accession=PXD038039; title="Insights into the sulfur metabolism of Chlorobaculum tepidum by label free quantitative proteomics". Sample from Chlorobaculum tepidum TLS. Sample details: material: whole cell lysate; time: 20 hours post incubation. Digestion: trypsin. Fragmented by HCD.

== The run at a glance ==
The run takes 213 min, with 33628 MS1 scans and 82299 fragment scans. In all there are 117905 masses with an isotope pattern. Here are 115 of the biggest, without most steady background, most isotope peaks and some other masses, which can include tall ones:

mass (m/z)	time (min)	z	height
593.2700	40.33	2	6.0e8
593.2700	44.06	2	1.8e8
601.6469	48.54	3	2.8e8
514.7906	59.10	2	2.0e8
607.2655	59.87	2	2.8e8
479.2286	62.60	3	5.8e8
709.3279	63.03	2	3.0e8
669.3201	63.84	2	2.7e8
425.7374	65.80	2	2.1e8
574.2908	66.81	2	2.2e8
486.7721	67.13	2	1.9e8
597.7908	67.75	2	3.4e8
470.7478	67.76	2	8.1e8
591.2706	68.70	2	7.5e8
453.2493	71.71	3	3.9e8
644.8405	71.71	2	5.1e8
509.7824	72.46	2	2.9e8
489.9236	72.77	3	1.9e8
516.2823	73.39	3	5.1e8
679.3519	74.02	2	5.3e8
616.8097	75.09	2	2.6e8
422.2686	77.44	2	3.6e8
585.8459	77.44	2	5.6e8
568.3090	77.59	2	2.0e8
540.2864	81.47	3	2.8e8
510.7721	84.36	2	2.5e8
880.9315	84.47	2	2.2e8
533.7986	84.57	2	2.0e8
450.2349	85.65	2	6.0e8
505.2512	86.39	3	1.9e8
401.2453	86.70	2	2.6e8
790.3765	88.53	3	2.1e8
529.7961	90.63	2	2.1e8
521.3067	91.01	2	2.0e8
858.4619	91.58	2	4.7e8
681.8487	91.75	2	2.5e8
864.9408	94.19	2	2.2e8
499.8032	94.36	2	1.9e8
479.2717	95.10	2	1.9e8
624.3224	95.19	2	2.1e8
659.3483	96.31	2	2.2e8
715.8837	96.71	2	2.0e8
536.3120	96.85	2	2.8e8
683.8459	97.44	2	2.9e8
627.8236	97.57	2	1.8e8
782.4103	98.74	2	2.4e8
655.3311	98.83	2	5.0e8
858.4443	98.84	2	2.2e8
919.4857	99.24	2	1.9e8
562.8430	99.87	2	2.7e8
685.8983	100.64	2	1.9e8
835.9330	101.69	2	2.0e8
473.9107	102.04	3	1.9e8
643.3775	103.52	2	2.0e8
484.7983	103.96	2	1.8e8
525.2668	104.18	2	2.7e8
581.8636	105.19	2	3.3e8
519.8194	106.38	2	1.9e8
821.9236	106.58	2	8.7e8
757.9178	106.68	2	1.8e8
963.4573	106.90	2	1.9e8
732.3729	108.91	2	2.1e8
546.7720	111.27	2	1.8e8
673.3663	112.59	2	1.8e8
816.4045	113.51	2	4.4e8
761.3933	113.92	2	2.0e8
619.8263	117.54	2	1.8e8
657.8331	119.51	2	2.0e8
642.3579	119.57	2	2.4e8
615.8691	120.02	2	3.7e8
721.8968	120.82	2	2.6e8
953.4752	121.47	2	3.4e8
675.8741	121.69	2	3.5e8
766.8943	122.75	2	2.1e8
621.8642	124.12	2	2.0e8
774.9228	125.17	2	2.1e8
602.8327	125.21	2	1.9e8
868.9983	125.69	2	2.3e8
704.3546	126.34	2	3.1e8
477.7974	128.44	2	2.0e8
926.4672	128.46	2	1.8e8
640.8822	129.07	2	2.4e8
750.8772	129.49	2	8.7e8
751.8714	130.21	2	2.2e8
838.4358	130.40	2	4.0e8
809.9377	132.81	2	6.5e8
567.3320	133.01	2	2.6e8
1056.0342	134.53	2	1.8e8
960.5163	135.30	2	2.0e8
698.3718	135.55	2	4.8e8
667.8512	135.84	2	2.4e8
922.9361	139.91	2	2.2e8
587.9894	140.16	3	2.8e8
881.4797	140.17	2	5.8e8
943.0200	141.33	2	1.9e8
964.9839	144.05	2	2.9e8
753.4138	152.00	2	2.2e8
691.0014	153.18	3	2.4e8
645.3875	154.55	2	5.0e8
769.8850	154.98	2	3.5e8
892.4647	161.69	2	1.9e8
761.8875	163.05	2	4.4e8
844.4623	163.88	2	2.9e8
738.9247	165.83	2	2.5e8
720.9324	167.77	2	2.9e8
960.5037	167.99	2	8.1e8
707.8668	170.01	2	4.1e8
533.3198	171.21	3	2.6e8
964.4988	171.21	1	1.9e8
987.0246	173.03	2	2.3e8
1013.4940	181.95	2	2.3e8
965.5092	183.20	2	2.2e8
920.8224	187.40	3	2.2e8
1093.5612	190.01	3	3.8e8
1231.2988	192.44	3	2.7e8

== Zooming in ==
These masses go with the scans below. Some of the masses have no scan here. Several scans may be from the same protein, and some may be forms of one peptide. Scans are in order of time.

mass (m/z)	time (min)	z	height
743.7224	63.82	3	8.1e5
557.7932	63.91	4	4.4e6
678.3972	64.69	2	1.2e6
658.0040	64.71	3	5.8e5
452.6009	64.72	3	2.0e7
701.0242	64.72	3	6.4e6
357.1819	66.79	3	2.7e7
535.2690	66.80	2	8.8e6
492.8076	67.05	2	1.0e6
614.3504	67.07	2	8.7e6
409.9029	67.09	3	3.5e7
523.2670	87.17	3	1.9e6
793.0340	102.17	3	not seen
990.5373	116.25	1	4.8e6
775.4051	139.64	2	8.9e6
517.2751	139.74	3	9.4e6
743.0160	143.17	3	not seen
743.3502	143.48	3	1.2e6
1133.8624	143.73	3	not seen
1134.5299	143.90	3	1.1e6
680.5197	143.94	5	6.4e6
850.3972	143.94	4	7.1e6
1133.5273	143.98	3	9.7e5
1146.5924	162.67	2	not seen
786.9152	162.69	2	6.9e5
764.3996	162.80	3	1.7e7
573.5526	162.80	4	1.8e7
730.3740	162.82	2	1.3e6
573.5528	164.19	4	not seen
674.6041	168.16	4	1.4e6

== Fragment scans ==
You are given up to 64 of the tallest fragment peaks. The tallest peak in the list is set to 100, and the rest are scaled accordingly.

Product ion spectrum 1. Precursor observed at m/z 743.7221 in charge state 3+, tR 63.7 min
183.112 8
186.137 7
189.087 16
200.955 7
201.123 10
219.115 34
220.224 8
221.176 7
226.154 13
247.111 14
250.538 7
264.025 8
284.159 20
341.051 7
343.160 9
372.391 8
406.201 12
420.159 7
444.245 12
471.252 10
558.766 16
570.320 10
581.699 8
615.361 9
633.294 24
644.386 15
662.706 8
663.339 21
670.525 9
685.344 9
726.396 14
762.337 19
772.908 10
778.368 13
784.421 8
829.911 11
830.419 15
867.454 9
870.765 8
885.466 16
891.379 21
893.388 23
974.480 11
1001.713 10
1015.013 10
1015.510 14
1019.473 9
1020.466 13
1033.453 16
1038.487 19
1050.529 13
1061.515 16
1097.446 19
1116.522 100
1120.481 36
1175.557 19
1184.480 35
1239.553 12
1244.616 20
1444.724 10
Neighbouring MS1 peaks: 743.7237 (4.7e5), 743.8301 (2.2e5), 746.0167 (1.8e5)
Best candidate: KAGDVVDVTVKPKEEGGETNR as its M+1 isotope 99%
Peak identities: 1116.522: y10, 633.294: y6, 663.339: y12-H2O++, 891.379: y8, 1244.616: y11, 762.337: y7, 558.766: y10++, 885.466: b9, 830.419: y15++ isotope, 1015.510: y19++ isotope, 1050.529: y20++, 829.911: y15++, 570.320: b6, 471.252: b5, 1015.013: y19++, 1444.724: y13, 867.454: b9-H2O, 1019.473: y9, 343.160: int AGDV, 685.344: b7, 183.112: b2-NH3, 784.421: b8

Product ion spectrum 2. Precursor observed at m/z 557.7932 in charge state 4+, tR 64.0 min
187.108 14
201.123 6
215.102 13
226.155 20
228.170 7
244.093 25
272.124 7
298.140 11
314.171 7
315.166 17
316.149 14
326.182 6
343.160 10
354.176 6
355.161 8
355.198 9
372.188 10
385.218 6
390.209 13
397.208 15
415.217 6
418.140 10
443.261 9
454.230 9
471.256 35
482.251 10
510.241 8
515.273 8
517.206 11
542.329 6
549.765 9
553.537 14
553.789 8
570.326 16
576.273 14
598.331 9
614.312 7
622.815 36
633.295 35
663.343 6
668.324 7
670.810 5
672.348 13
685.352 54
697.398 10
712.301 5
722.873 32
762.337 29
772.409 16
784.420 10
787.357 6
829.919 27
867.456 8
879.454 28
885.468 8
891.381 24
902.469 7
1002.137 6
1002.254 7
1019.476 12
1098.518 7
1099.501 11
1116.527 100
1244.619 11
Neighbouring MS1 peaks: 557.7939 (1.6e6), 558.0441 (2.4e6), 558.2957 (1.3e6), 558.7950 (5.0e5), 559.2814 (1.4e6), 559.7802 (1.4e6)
Best candidate: KAGDVVDVTVKPKEEGGETNR 99%
Peak identities: 1116.527: y10, 685.352: b7, 622.815: y11++, 471.256: b5, 633.295: y6, 722.873: y13++, 762.337: y7, 879.454: y16++, 829.919: y15++, 244.093: int AGD, 891.381: y8, 226.155: int KP, 772.409: y14++, 570.326: b6, 187.108: int DV-CO, 576.273: y5, 316.149: int DVT, 553.537: parent-NH3++++, 215.102: int DV, 390.209: y3, 672.348: y12++, 1019.476: y9, 298.140: int DVT-H2O, 1244.619: y11, 1099.501: y10-NH3, 372.188: b4, 784.420: b8, 482.251: y13+++, 343.160: int AGDV, 454.230: b5-NH3, 549.765: y10-H2O++, 355.198: int PKE, 443.261: a5, 553.789: parent-NH3++++ isotope, 510.241: y9++, 515.273: y14+++, 867.456: b9-H2O, 885.468: b9, 355.161: b4-NH3, 1098.518: y10-H2O, 228.170: int VK, 668.324: b7-NH3, 314.171: int DVV, 272.124: int GDV, 542.329: a6, 415.217: int VDVT, 201.123: int VT, 663.343: y12-H2O++, 354.176: b4-H2O

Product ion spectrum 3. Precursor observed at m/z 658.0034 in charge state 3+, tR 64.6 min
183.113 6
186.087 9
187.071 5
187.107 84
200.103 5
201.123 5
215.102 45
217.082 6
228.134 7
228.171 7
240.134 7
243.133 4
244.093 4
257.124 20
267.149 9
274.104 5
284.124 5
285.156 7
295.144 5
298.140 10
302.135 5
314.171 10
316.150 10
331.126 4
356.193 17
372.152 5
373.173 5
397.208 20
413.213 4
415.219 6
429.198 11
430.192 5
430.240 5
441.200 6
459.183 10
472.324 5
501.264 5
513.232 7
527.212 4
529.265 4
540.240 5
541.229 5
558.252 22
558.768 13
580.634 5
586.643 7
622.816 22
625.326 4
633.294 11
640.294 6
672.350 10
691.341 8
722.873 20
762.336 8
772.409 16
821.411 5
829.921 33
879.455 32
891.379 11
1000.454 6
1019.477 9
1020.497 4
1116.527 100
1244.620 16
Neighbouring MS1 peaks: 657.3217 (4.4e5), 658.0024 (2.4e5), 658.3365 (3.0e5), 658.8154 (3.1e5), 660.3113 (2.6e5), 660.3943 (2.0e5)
Relative to scan 2, this peptide measures about 256.16 Da lighter. The peaks in common include that scan's y10, y11, y11++, y12++, y13++, y14++, y15++ and y16++. Shifted by that mass: scan 2's b5 to 215.102 (b2 here), b6 to 314.171 (b3 here), b7 to 429.198 (b4 here).
Best candidate: DVVDVTVKPKEEGGETNR 99%
Peak identities: 1116.527: y10, 187.107: a2, 215.102: b2, 829.921: y15++, 879.455: y16++, 622.816: y11++, 722.873: y13++, 1244.620: y11, 772.409: y14++, 558.768: y10++, 891.379: y8, 429.198: b4, 633.294: y6, 298.140: int DVT-H2O, 314.171: b3, 316.150: int DVT, 672.350: y12++, 1019.477: y9, 762.336: y7, 586.643: y16+++, 228.171: int VK, 415.219: int VDVT, 183.113: int VT-H2O, 187.071: int EG, 821.411: y15-NH3++, 201.123: int VT, 244.093: int EGG

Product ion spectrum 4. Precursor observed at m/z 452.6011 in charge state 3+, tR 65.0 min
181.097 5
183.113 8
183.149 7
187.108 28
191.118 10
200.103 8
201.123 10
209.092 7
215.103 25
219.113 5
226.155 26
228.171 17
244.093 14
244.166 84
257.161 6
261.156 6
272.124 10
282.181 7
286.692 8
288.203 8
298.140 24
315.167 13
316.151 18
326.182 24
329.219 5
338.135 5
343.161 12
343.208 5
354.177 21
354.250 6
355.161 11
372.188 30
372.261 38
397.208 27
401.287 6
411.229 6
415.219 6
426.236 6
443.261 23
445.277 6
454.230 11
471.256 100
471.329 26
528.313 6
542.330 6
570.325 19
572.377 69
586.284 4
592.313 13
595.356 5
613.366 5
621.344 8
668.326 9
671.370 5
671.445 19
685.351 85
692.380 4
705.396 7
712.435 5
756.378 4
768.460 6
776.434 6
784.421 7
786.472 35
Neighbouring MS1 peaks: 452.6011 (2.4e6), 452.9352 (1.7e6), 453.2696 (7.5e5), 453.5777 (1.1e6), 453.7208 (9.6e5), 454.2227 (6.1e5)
Compared with scan 2, this peptide measures about 872.36 Da lighter. The peaks in common include that scan's b4, b5, b6, b7 and b8. Shifted by that mass, divided by the ion's charge: that scan's y10 to 244.166 (y2 here), y11 to 372.261 (y3 here), y13++ to 286.692 (y5++ here).
Best candidate: KAGDVVDVTVKPK 99%
Peak identities: 471.256: b5, 685.351: b7, 244.166: y2, 572.377: y5, 372.261: y3, 786.472: y7, 372.188: b4, 187.108: int DV-CO, 226.155: y2-H2O, 471.329: y4, 215.103: int DV, 298.140: int DVT-H2O, 443.261: a5, 354.177: b4-H2O, 570.325: b6, 671.445: y6, 316.151: int DVT, 228.171: int VK, 244.093: int AGD, 343.161: int AGDV, 454.230: b5-NH3, 355.161: b4-NH3, 201.123: int VT, 272.124: int GDV, 668.326: b7-NH3, 183.113: b2-NH3, 286.692: y5++, 784.421: b8, 768.460: y7-H2O, 542.330: a6, 415.219: int VDVT, 354.250: y3-H2O, 257.161: b3, 329.219: int TVK

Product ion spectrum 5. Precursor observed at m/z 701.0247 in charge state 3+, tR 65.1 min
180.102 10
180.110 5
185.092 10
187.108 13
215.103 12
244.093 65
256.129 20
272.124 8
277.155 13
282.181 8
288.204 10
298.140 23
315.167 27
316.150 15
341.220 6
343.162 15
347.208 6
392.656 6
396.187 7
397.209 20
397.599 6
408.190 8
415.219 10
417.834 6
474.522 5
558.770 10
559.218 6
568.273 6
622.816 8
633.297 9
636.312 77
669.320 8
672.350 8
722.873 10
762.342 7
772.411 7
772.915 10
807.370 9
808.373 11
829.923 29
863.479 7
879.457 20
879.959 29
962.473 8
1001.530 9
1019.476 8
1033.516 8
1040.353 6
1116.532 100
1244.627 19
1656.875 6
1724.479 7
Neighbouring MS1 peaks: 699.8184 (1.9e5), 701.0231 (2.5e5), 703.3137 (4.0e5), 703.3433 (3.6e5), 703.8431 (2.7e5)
Best candidate: AGDVVDVTVKPKEEGGETNR as its M+1 isotope 99%
Peak identities: 1116.532: y10, 244.093: b3, 879.959: y16++ isotope, 829.923: y15++, 315.167: a4, 298.140: int DVT-H2O, 879.457: y16++, 1244.627: y11, 343.162: b4, 316.150: int DVT, 187.108: int DV-CO, 215.103: int DV, 722.873: y13++, 772.915: y14++ isotope, 558.770: y10++, 415.219: int VDVT, 633.297: y6, 622.816: y11++, 1019.476: y9, 672.350: y12++, 272.124: int GDV, 762.342: y7, 772.411: y14++

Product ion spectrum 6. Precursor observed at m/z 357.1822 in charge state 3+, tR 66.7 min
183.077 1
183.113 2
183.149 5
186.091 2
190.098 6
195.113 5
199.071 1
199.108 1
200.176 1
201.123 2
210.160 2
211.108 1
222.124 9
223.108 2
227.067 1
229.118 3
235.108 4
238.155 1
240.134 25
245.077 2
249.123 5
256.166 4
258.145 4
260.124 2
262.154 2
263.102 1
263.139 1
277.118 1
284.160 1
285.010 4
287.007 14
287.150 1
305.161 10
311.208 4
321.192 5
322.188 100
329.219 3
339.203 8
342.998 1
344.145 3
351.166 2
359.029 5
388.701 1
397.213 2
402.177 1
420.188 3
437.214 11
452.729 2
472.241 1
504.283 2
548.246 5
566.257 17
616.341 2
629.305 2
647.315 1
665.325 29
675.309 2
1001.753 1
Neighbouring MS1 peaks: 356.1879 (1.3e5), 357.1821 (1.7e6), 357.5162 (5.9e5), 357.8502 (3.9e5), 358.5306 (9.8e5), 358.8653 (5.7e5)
Best candidate: FEKVEDFR 99%
Peak identities: 322.188: y2, 665.325: y5, 240.134: int EK-H2O, 566.257: y4, 437.214: y3, 305.161: y2-NH3, 249.123: a2, 548.246: y4-H2O, 235.108: int DF-CO, 258.145: int EK, 229.118: int VE, 420.188: y3-NH3, 344.145: int VED, 245.077: int ED, 201.123: int VE-CO, 397.213: y6++, 504.283: b4, 452.729: y7-H2O++, 263.102: int DF, 647.315: y5-H2O, 227.067: int ED-H2O, 211.108: int VE-H2O, 277.118: b2, 388.701: y6-NH3++, 472.241: int KVED

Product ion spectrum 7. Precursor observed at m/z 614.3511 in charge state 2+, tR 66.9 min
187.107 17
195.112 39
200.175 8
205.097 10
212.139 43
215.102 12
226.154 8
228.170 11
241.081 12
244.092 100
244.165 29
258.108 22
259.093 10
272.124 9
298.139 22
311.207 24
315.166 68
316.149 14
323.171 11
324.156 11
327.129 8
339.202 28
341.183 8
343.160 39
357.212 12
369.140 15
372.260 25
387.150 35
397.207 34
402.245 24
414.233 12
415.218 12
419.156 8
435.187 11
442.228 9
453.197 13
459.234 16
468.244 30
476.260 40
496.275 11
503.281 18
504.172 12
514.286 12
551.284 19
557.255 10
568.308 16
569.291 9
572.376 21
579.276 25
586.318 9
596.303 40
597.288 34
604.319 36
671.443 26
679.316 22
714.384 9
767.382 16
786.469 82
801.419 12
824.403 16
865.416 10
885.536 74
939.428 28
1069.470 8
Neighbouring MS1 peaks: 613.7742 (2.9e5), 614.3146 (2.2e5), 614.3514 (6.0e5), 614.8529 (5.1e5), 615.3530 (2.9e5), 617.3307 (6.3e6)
Against scan 4, this peptide measures about 128.09 Da lighter. Shared peaks include scan 4's y2, y3, y5, y6 and y7. Shifted by that mass: that scan's b4 to 244.092 (b3 here), b5 to 343.160 (b4 here), b6 to 442.228 (b5 here), b7 to 557.255 (b6 here).
Best candidate: AGDVVDVTVKPK 99%
Peak identities: 244.092: b3, 786.469: y7, 885.536: y8, 315.166: a4, 343.160: b4, 244.165: y2, 671.443: y6, 372.260: y3, 298.139: int DVT-H2O, 572.376: y5, 316.149: int DVT, 415.218: int VDVT, 414.233: a5, 557.255: b6, 442.228: b5, 272.124: int GDV, 226.154: y2-H2O

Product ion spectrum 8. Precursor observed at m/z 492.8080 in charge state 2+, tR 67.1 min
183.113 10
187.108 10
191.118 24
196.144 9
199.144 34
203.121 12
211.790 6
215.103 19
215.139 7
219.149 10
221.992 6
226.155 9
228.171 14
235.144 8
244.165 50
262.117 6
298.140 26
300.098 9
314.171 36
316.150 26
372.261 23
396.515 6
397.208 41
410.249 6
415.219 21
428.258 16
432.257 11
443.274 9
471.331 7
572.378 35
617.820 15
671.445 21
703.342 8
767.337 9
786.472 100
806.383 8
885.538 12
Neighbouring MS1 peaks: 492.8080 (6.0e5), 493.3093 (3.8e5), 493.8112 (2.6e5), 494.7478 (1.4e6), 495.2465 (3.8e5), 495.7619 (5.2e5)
Against scan 7, this peptide measures about 243.09 Da lighter. The two peak together, so the shorter may have broken off the longer in the ion source. Recurring here: that scan's y2, y3, y5, y6, y7 and y8. Moved by the same mass: that scan's b5 to 199.144 (b2 here), b6 to 314.171 (b3 here).
Best candidate: VVDVTVKPK 99%
Peak identities: 786.472: y7, 244.165: y2, 314.171: b3, 572.378: y5, 199.144: b2, 298.140: int DVT-H2O, 316.150: int DVT, 372.261: y3, 415.219: int VDVT, 671.445: y6, 215.103: int VD, 228.171: int VK, 885.538: y8, 187.108: int VD-CO, 443.274: y8++, 226.155: y2-H2O, 471.331: y4

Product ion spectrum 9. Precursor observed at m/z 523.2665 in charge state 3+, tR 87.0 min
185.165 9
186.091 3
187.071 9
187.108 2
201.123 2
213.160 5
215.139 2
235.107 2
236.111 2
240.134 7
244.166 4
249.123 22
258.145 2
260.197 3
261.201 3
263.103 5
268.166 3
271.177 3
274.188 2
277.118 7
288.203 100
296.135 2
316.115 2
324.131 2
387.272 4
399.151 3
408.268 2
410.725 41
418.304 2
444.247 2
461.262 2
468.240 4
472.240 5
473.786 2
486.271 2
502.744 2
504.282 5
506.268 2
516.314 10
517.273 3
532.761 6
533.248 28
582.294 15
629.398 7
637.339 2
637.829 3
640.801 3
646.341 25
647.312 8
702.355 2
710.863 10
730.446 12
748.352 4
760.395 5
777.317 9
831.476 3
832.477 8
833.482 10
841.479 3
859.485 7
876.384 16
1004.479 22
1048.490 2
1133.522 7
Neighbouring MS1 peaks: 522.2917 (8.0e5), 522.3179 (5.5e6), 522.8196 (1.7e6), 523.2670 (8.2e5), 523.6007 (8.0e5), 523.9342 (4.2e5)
Compared with scan 6, this peptide measures about 498.25 Da heavier. Recurring here: scan 6's b2 and b4. Moved by the same mass, divided by the ion's charge: scan 6's y6++ to 646.341 (y10++ here).
Best candidate: FEKVEDFRNDIR 99%
Peak identities: 288.203: y2, 410.725: y6++, 533.248: int DFRN, 646.341: y10++, 249.123: a2, 582.294: y9++, 710.863: y11++, 277.118: b2, 240.134: int EK-H2O, 532.761: y8++, 263.103: int DF, 504.282: b4, 472.240: int KVED, 468.240: y7++, 748.352: b6, 271.177: y2-NH3, 517.273: y4, 640.801: b10++, 637.829: y10-NH3++, 486.271: b4-H2O, 702.355: y11-NH3++, 235.107: int DF-CO, 258.145: int EK, 637.339: y10-H2O++

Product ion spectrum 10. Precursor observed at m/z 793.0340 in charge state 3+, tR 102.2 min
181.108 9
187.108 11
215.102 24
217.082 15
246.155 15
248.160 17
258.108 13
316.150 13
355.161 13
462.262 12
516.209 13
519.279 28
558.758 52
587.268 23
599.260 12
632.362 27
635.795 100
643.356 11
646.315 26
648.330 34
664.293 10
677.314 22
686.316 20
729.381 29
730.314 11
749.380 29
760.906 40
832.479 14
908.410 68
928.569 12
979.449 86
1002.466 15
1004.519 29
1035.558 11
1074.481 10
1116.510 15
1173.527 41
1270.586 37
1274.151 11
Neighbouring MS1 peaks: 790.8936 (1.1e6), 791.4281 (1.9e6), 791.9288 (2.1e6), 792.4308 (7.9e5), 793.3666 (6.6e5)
Best candidate: GHGTM[Oxidation]VTSEDAAAEGDTVIGDVTK 90%
Peak identities: 1004.519: y10, 519.279: y5, 632.362: y6, 248.160: y2, 832.479: y8, 516.209: b10++, 462.262: y4, 599.260: b6

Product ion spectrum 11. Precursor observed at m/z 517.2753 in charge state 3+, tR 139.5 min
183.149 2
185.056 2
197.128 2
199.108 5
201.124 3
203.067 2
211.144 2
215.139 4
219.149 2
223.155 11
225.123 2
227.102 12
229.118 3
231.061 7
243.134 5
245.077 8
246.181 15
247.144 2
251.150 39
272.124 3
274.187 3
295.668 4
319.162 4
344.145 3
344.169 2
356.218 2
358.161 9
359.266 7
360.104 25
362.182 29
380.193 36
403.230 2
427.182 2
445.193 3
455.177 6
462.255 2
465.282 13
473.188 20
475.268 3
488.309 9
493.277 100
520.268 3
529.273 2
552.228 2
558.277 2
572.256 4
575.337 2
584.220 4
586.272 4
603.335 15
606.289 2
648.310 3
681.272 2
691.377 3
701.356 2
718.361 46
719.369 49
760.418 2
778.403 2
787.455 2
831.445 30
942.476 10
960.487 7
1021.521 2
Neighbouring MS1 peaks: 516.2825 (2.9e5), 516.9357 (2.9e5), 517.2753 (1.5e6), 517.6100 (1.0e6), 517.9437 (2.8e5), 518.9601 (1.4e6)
Best candidate: HLELPELDDELVK 99%
Peak identities: 493.277: b4, 719.369: b6, 718.361: y6, 251.150: b2, 380.193: b3, 831.445: y7, 362.182: b3-H2O, 360.104: int DDE, 473.188: int ELDD, 603.335: y5, 246.181: y2, 465.282: a4, 227.102: int PE, 223.155: a2, 942.476: y8-H2O, 488.309: y4, 358.161: int ELD, 245.077: int DE, 231.061: int DD, 359.266: y3, 960.487: y8, 199.108: int PE-CO, 243.134: int LE, 295.668: b5++, 215.139: int LE-CO, 691.377: a6, 344.145: int LDD, 229.118: int LD, 475.268: b4-H2O, 520.268: y9-H2O++, 201.124: int LD-CO, 356.218: int LEL, 529.273: y9++, 183.149: int LP-CO, 701.356: b6-H2O, 203.067: int DD-CO, 211.144: int LP, 225.123: int LE-H2O, 247.144: b4++

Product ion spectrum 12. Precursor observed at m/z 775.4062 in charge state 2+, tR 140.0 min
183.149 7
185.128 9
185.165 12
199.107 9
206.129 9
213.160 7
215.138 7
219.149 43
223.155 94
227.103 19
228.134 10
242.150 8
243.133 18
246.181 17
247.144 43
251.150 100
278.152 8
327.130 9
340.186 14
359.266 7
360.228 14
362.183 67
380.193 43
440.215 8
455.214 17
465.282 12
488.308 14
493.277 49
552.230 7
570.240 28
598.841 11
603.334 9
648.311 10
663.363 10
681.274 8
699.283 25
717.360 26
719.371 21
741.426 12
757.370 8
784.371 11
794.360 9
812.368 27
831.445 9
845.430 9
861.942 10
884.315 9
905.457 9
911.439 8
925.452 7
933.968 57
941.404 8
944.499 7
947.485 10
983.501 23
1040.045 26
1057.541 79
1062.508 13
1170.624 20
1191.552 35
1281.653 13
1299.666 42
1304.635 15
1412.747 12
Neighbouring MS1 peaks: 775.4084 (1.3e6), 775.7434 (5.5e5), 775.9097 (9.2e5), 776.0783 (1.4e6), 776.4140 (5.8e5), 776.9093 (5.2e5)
Same neutral mass as scan 11, in a different charge state. The peaks in common include that scan's b3, b4, b6, y2, y3, y4, y5 and y7.
Best candidate: HLELPELDDELVK 99%
Peak identities: 251.150: b2, 223.155: a2, 1057.541: y9, 362.183: b3-H2O, 493.277: b4, 380.193: b3, 1299.666: y11, 1191.552: b10, 570.240: int PELDD, 699.283: int PELDDE, 719.371: b6, 1170.624: y10, 227.103: int PE, 243.133: int LE, 455.214: int PELD, 246.181: y2, 1304.635: b11, 488.308: y4, 340.186: int ELP, 1062.508: b9, 1281.653: y11-H2O, 185.165: int LV-CO, 1412.747: y12, 465.282: a4, 947.485: b8, 603.334: y5, 831.445: y7, 199.107: int PE-CO, 213.160: int LV, 215.138: int LE-CO, 359.266: y3

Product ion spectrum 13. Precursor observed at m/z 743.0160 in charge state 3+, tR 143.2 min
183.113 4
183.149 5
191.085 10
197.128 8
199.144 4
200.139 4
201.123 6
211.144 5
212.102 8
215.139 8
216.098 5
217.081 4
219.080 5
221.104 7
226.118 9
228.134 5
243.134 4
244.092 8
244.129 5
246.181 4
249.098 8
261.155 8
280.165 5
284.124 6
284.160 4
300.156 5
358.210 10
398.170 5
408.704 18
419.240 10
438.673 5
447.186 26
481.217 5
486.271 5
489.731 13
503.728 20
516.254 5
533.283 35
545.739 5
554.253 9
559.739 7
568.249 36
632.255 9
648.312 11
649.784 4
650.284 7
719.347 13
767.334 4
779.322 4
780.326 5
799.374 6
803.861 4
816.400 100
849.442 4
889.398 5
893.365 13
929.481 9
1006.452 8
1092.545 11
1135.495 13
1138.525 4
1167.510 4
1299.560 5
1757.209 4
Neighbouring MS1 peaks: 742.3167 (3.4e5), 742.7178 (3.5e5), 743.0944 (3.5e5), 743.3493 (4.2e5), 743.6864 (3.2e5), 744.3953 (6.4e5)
Best candidate: NENHHFNLEYLPADNPFR 99%
Peak identities: 816.400: y7, 568.249: b9++, 533.283: y4, 447.186: b7++, 503.728: b8++, 408.704: y7++, 1135.495: b9, 893.365: b7, 719.347: y6, 1092.545: y9, 648.312: y5, 419.240: y3, 632.255: b5, 929.481: y8, 215.139: int LE-CO, 1006.452: b8, 244.092: b2, 212.102: int NP, 559.739: b9-NH3++, 799.374: y7-NH3, 284.124: int PAD, 438.673: b7-NH3++, 211.144: int LP, 516.254: y4-NH3, 228.134: int NL, 398.170: int PADN, 216.098: a2, 183.149: int LP-CO, 243.134: int LE, 779.322: b6, 649.784: b10++, 200.139: int NL-CO

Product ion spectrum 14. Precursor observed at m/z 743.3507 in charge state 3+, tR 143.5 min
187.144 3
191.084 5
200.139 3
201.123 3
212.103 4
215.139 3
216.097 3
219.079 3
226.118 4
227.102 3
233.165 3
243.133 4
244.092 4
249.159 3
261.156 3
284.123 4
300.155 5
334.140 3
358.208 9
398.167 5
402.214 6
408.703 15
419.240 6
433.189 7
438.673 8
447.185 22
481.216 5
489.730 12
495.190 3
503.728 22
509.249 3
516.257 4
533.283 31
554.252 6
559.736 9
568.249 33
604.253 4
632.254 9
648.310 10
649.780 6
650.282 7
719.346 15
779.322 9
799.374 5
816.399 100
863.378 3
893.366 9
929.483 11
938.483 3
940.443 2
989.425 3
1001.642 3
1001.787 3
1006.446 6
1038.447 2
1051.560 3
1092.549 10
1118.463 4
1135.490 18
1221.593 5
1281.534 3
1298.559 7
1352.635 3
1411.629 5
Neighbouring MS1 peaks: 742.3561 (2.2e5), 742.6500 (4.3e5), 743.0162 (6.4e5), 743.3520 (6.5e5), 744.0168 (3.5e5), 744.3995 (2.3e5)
Best candidate: NENHHFNLEYLPADNPFR as its M+1 isotope 99%
Peak identities: 816.399: y7, 568.249: b9++, 533.283: y4, 447.185: b7++, 503.728: b8++, 1135.490: b9, 719.346: y6, 408.703: y7++, 929.483: y8, 1092.549: y9, 648.310: y5, 779.322: b6, 632.254: b5, 559.736: b9-NH3++, 893.366: b7, 438.673: b7-NH3++, 1298.559: b10, 650.282: b10++ isotope, 649.780: b10++, 402.214: y3-NH3, 419.240: y3, 1006.446: b8, 1221.593: y10, 398.167: int PADN, 799.374: y7-NH3, 1411.629: b11, 244.092: b2, 212.103: int NP, 516.257: y4-NH3, 1118.463: b9-NH3, 284.123: int PAD, 243.133: int LE, 989.425: b8-NH3, 216.097: a2, 495.190: b4, 215.139: int LE-CO, 1281.534: b10-NH3

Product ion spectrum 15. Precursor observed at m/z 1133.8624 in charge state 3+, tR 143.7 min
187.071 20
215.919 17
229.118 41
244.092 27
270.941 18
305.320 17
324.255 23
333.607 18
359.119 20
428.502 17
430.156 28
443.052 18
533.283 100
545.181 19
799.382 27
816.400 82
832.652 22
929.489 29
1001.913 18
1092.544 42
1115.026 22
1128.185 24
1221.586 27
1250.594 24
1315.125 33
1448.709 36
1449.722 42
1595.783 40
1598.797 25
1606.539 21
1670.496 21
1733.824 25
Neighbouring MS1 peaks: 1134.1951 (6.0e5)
Best candidate: LDADGADIEGSKNENHHFNLEYLPADNPFR as its M+1 isotope 40%; else LDADGADIEGSKNEN[Deamidated]HHFNLEYLPADNPFR 25%; else LDADGADIEGSKN[Deamidated]ENHHFNLEYLPADNPFR 20%
Deamidation and a 13C precursor both add about 1 Da.
Peak identities (top candidate): 533.283: y4, 816.400: y7, 1449.722: y12 isotope, 1092.544: y9, 229.118: b2, 1595.783: y13, 1448.709: y12, 929.489: y8, 1221.586: y10, 244.092: int NE, 359.119: int DADG, 187.071: int DA

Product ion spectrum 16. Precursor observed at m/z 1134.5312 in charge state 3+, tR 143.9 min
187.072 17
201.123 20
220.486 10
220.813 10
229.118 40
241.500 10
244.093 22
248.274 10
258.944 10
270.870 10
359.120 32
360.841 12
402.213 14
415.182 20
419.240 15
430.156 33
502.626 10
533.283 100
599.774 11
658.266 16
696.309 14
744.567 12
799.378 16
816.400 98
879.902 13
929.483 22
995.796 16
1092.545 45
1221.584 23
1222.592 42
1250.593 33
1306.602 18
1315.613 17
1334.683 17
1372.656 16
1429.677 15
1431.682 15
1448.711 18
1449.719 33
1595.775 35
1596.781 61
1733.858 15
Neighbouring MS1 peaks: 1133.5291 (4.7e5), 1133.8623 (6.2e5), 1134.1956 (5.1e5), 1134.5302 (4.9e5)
Best candidate: LDADGADIEGSKNENHHFNLEYLPADNPFR as its M+3 isotope 60%; else LDADGADIEGSKNEN[Deamidated]HHFNLEYLPADNPFR as its M+2 isotope 15%; else LDADGADIEGSKN[Deamidated]ENHHFNLEYLPADNPFR as its M+2 isotope 10%
Deamidation and a 13C precursor both add about 1 Da.
Peak identities (top candidate): 533.283: y4, 816.400: y7, 1596.781: y13 isotope, 1092.545: y9, 1222.592: y10 isotope, 229.118: b2, 1595.775: y13, 1449.719: y12 isotope, 359.120: int DADG, 1221.584: y10, 244.093: int NE, 929.483: y8, 415.182: b4, 201.123: a2, 1448.711: y12, 1334.683: y11, 187.072: int DA, 658.266: b7, 799.378: y7-NH3, 419.240: y3, 1431.682: y12-NH3, 402.213: y3-NH3

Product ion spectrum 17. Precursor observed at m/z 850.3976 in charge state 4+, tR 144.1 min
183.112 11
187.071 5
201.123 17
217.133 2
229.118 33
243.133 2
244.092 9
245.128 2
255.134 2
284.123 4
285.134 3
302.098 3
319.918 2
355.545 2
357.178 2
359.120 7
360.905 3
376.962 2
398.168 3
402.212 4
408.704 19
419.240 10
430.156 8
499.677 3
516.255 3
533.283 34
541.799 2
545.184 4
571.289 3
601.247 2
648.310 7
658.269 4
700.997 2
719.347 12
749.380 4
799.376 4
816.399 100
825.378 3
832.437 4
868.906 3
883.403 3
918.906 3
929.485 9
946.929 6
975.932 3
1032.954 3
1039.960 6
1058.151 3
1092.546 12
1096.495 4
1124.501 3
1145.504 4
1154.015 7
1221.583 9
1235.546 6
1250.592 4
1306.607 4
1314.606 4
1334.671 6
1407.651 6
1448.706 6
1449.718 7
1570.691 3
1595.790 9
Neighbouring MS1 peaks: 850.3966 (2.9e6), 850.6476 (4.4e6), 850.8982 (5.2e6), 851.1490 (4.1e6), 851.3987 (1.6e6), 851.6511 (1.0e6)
Against scan 13, this peptide measures about 1171.54 Da heavier. Shared peaks include scan 13's y3, y4, y5, y6, y7, y7++, y8 and y9. Shifted by that mass, divided by the ion's charge: that scan's b7++ to 1032.954 (b19++ here), b9++ to 1154.015 (b21++ here), b10++ to 1235.546 (b22++ here).
Best candidate: LDADGADIEGSKNENHHFNLEYLPADNPFR 90%
Peak identities: 816.399: y7, 533.283: y4, 229.118: b2, 408.704: y7++, 201.123: a2, 719.347: y6, 1092.546: y9, 419.240: y3, 929.485: y8, 244.092: int NE, 1221.583: y10, 1595.790: y13, 1154.015: b21++, 359.120: int DADG, 1449.718: y12 isotope, 648.310: y5, 1448.706: y12, 1334.671: y11, 1235.546: b22++, 187.071: int DA, 658.269: b7, 402.212: y3-NH3, 799.376: y7-NH3, 284.123: int PAD, 1314.606: y22++, 1145.504: b21-NH3++, 516.255: y4-NH3, 398.168: int PADN, 302.098: int DAD, 1032.954: b19++, 975.932: b18++, 285.134: int HF, 357.178: int NLE, 243.133: int IE, 217.133: int PF-CO, 245.128: int PF

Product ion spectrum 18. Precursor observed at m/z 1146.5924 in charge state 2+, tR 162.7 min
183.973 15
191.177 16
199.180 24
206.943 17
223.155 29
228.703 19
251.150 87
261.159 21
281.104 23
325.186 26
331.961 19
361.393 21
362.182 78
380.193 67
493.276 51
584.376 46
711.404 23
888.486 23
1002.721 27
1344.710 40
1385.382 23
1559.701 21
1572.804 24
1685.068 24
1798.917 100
Best candidate: HLELPELDDELVKEISQQR as its M+1 isotope 90%
Peak identities: 1798.917: y15, 251.150: b2, 362.182: b3-H2O, 380.193: b3, 493.276: b4, 1344.710: y11, 223.155: a2, 888.486: y7

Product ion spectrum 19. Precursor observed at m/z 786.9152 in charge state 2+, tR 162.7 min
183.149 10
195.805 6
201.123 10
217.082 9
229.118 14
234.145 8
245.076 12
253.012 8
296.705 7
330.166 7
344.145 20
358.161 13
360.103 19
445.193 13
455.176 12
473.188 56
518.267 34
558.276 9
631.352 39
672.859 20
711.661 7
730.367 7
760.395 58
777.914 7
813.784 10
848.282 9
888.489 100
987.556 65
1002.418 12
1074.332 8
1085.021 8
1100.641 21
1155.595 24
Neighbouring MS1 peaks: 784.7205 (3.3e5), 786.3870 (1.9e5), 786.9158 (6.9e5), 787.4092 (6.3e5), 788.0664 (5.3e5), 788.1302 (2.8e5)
Best candidate: LDDELVKEISQQR 99%
Peak identities: 888.489: y7, 987.556: y8, 760.395: y6, 473.188: b4, 631.352: y5, 518.267: y4, 1100.641: y9, 344.145: b3, 672.859: y11++, 360.103: int DDE, 229.118: b2, 445.193: a4, 358.161: int DEL, 245.076: int DE, 455.176: b4-H2O, 201.123: a2, 217.082: int DE-CO, 730.367: y12++, 330.166: int EIS, 777.914: parent-H2O++

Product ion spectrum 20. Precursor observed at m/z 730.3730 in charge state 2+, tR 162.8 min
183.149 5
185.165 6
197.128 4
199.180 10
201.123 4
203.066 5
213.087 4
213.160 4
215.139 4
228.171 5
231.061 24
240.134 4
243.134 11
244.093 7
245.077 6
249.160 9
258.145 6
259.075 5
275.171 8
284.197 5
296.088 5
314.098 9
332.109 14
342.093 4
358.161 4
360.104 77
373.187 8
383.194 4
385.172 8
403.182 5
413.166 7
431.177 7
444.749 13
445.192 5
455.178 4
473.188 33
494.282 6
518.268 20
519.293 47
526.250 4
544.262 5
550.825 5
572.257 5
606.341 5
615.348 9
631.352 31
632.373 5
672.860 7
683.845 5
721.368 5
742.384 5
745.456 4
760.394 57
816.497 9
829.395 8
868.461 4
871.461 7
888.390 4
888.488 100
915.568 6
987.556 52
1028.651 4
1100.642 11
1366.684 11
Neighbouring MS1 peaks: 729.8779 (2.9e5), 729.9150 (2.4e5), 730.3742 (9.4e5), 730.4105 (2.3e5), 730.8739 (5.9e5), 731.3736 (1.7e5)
Against scan 19, this peptide measures about 113.08 Da lighter. The peaks in common include scan 19's y4, y5, y6, y7, y8, y9 and y11++. Shifted by that mass: scan 19's b3 to 231.061 (b2 here), b4 to 360.104 (b3 here).
Best candidate: DDELVKEISQQR 99%
Peak identities: 888.488: y7, 360.104: b3, 760.394: y6, 987.556: y8, 473.188: b4, 631.352: y5, 231.061: b2, 518.268: y4, 332.109: a3, 444.749: y7++, 243.134: int EL, 1100.642: y9, 615.348: y10++, 829.395: b7, 871.461: y7-NH3, 672.860: y11++, 494.282: y8++, 185.165: int LV-CO, 258.145: int KE, 245.077: int DE, 721.368: parent-H2O++, 544.262: a5, 606.341: y10-H2O++, 228.171: int VK, 572.257: b5, 550.825: y9++, 203.066: a2, 445.192: a4, 742.384: y6-H2O, 215.139: int EL-CO, 342.093: b3-H2O, 213.160: int LV, 455.178: b4-H2O, 358.161: int DEL, 240.134: int KE-H2O, 201.123: int IS

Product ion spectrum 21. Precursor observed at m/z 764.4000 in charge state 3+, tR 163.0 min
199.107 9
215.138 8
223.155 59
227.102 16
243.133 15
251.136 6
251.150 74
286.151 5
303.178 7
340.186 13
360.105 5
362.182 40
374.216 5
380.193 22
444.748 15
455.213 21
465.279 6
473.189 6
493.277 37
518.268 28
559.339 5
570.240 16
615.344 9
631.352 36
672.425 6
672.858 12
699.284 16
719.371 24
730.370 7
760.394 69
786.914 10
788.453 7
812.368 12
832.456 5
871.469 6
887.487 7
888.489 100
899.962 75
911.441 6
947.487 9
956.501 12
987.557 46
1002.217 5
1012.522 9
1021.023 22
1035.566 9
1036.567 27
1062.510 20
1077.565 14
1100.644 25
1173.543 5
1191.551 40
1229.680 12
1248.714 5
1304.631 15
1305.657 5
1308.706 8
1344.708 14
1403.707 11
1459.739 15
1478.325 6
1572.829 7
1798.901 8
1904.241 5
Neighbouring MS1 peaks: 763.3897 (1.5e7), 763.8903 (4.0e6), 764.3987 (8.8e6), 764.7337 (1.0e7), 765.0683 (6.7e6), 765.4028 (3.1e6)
Compared with scan 19, the neutral mass is about 718.36 Da heavier. Recurring here: scan 19's y4, y5, y6, y7, y8, y9, y11++ and y12++. Moved by the same mass: scan 19's b2 to 947.487 (b8 here), b3 to 1062.510 (b9 here), b4 to 1191.551 (b10 here).
Best candidate: HLELPELDDELVKEISQQR 99%
Peak identities: 888.489: y7, 899.962: y15++, 251.150: b2, 760.394: y6, 223.155: a2, 987.557: y8, 362.182: b3-H2O, 1191.551: b10, 493.277: b4, 631.352: y5, 518.268: y4, 1100.644: y9, 719.371: b6, 1021.023: y17++, 380.193: b3, 455.213: int PELD, 1062.510: b9, 227.102: int PE, 570.240: int PELDD, 699.284: int PELDDE, 1459.739: y12, 243.133: int LE, 444.748: y7++, 1304.631: b11, 1344.708: y11, 1077.565: y18++, 340.186: int ELP, 1229.680: y10, 956.501: y16++, 672.858: y11++, 1403.707: b12, 786.914: y13++, 947.487: b8, 199.107: int PE-CO, 615.344: y10++, 1798.901: y15, 215.138: int LE-CO, 1572.829: y13, 303.178: y2, 730.370: y12++, 473.189: int ELDD, 871.469: y7-NH3, 465.279: a4, 360.105: int DDE, 832.456: b7, 286.151: y2-NH3, 1173.543: b10-H2O

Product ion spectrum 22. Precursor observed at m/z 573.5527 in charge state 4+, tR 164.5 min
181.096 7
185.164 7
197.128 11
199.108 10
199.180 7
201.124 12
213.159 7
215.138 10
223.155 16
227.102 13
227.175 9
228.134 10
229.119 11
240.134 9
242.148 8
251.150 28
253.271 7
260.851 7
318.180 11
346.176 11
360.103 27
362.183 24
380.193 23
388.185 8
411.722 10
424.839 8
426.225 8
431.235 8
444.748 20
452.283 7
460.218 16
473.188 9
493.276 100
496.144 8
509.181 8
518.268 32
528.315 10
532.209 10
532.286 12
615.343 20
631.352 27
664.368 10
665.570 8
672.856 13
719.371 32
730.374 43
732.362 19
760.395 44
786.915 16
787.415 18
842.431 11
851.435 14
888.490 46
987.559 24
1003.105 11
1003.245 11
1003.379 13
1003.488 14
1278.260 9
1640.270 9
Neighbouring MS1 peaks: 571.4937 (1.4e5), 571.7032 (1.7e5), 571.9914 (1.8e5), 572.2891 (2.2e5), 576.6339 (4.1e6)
Same neutral mass as scan 21, in a different charge state, but 2 min later. The peaks in common include scan 21's y6, y7, y7++, y8, y10++, y11++, y12++ and y13++.
Best candidate: HLELPELDDELVKEISQQR 99%
Peak identities: 493.276: b4, 888.490: y7, 760.395: y6, 730.374: y12++, 518.268: y4, 719.371: b6, 251.150: b2, 631.352: y5, 360.103: int DDE, 362.183: b3-H2O, 987.559: y8, 380.193: b3, 615.343: y10++, 444.748: y7++, 787.415: y13++ isotope, 786.915: y13++, 223.155: a2, 851.435: y14++, 672.856: y11++, 227.102: int PE, 201.124: int IS, 229.119: int LD, 842.431: y14-H2O++, 199.108: int PE-CO, 473.188: int ELDD, 431.235: y3, 213.159: int LV, 185.164: int LV-CO

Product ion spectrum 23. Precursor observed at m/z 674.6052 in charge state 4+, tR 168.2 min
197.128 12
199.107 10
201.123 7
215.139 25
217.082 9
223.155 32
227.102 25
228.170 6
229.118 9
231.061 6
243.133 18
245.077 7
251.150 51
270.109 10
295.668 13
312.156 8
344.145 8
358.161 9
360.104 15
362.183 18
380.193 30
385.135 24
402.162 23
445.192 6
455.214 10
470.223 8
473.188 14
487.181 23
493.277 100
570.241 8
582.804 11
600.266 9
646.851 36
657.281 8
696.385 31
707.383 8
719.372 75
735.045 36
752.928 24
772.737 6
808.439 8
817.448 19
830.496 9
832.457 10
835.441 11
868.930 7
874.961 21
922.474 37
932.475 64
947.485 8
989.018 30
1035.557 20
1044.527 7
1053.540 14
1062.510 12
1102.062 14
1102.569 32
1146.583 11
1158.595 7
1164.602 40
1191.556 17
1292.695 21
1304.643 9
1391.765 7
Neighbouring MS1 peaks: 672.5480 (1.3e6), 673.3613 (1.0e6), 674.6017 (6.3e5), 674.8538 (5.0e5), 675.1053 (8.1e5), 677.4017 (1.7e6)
Against scan 22, the neutral mass is about 404.21 Da heavier. Recurring here: that scan's b2, b3, b4 and b6. Shifted by that mass: scan 22's y3 to 835.441 (y6 here), y4 to 922.474 (y7 here), y5 to 1035.557 (y8 here), y6 to 1164.602 (y9 here), y7 to 1292.695 (y10 here).
Best candidate: HLELPELDDELVKEISQQRFEK 99%
Peak identities: 493.277: b4, 719.372: b6, 932.475: y15++, 251.150: b2, 1164.602: y9, 922.474: y7, 646.851: y10++, 735.045: y18+++, 1102.569: y18++ isotope, 223.155: a2, 696.385: y11++, 989.018: y16++, 380.193: b3, 227.102: int PE, 215.139: int LE-CO, 752.928: y12++, 874.961: y14++, 1292.695: y10, 1035.557: y8, 817.448: y13++, 243.133: int LE, 362.183: b3-H2O, 1191.556: b10, 360.104: int DDE, 1102.062: y18++, 473.188: int ELDD, 1053.540: y17++, 295.668: b5++, 1062.510: b9, 835.441: y6, 1146.583: y9-H2O, 582.804: y9++, 199.107: int PE-CO, 455.214: int PELD, 832.457: b7, 1304.643: b11, 229.118: int LD, 358.161: int ELD, 217.082: int DE-CO, 947.485: b8, 808.439: y13-H2O++, 570.241: int PELDD, 707.383: y5, 344.145: int LDD, 245.077: int DE, 201.123: int IS, 1044.527: y17-H2O++, 1391.765: y11, 772.737: y19+++, 231.061: int DD, 228.170: int VK

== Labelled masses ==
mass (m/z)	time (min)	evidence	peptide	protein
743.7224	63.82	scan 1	KAGDVVDVTVKPKEEGGETNR as its M+1 isotope	tig
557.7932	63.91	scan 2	KAGDVVDVTVKPKEEGGETNR	tig
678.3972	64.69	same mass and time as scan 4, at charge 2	KAGDVVDVTVKPK	tig
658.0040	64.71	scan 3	DVVDVTVKPKEEGGETNR	tig
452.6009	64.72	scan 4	KAGDVVDVTVKPK	tig
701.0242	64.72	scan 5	AGDVVDVTVKPKEEGGETNR as its M+1 isotope	tig
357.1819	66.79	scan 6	FEKVEDFR	tig
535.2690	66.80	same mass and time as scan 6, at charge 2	FEKVEDFR	tig
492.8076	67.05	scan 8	VVDVTVKPK	tig
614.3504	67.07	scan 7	AGDVVDVTVKPK	tig
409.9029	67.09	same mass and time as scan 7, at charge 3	AGDVVDVTVKPK	tig
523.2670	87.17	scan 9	FEKVEDFRNDIR	tig
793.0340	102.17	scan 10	GHGTM[Oxidation]VTSEDAAAEGDTVIGDVTK	tig
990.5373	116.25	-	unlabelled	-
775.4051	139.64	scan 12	HLELPELDDELVK	tig
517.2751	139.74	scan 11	HLELPELDDELVK	tig
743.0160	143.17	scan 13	NENHHFNLEYLPADNPFR	tig
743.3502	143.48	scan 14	NENHHFNLEYLPADNPFR as its M+1 isotope	tig
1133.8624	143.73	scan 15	LDADGADIEGSKNENHHFNLEYLPADNPFR as its M+1 isotope (uncertain)	tig
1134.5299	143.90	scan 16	LDADGADIEGSKNENHHFNLEYLPADNPFR as its M+3 isotope (uncertain)	tig
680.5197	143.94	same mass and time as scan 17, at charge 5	LDADGADIEGSKNENHHFNLEYLPADNPFR	tig
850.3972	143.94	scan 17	LDADGADIEGSKNENHHFNLEYLPADNPFR	tig
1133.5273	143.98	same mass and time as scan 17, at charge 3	LDADGADIEGSKNENHHFNLEYLPADNPFR	tig
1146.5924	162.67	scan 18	HLELPELDDELVKEISQQR as its M+1 isotope	tig
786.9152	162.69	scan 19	LDDELVKEISQQR	tig
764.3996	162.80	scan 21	HLELPELDDELVKEISQQR	tig
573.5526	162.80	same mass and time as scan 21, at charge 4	HLELPELDDELVKEISQQR	tig
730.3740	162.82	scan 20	DDELVKEISQQR	tig
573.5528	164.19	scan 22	HLELPELDDELVKEISQQR	tig
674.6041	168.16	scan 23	HLELPELDDELVKEISQQRFEK	tig

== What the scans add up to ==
- Scans 1, 2, 3, 4, 5, 6, 7, 8, 9, 10, 11, 12, 13, 14, 15, 16, 17, 18, 19, 20, 21, 22 and 23: 16 peptides of Trigger factor (tig, Q8KB57). These scans cover residues 146-199, 206-226 and 236-266 of its 426 residues.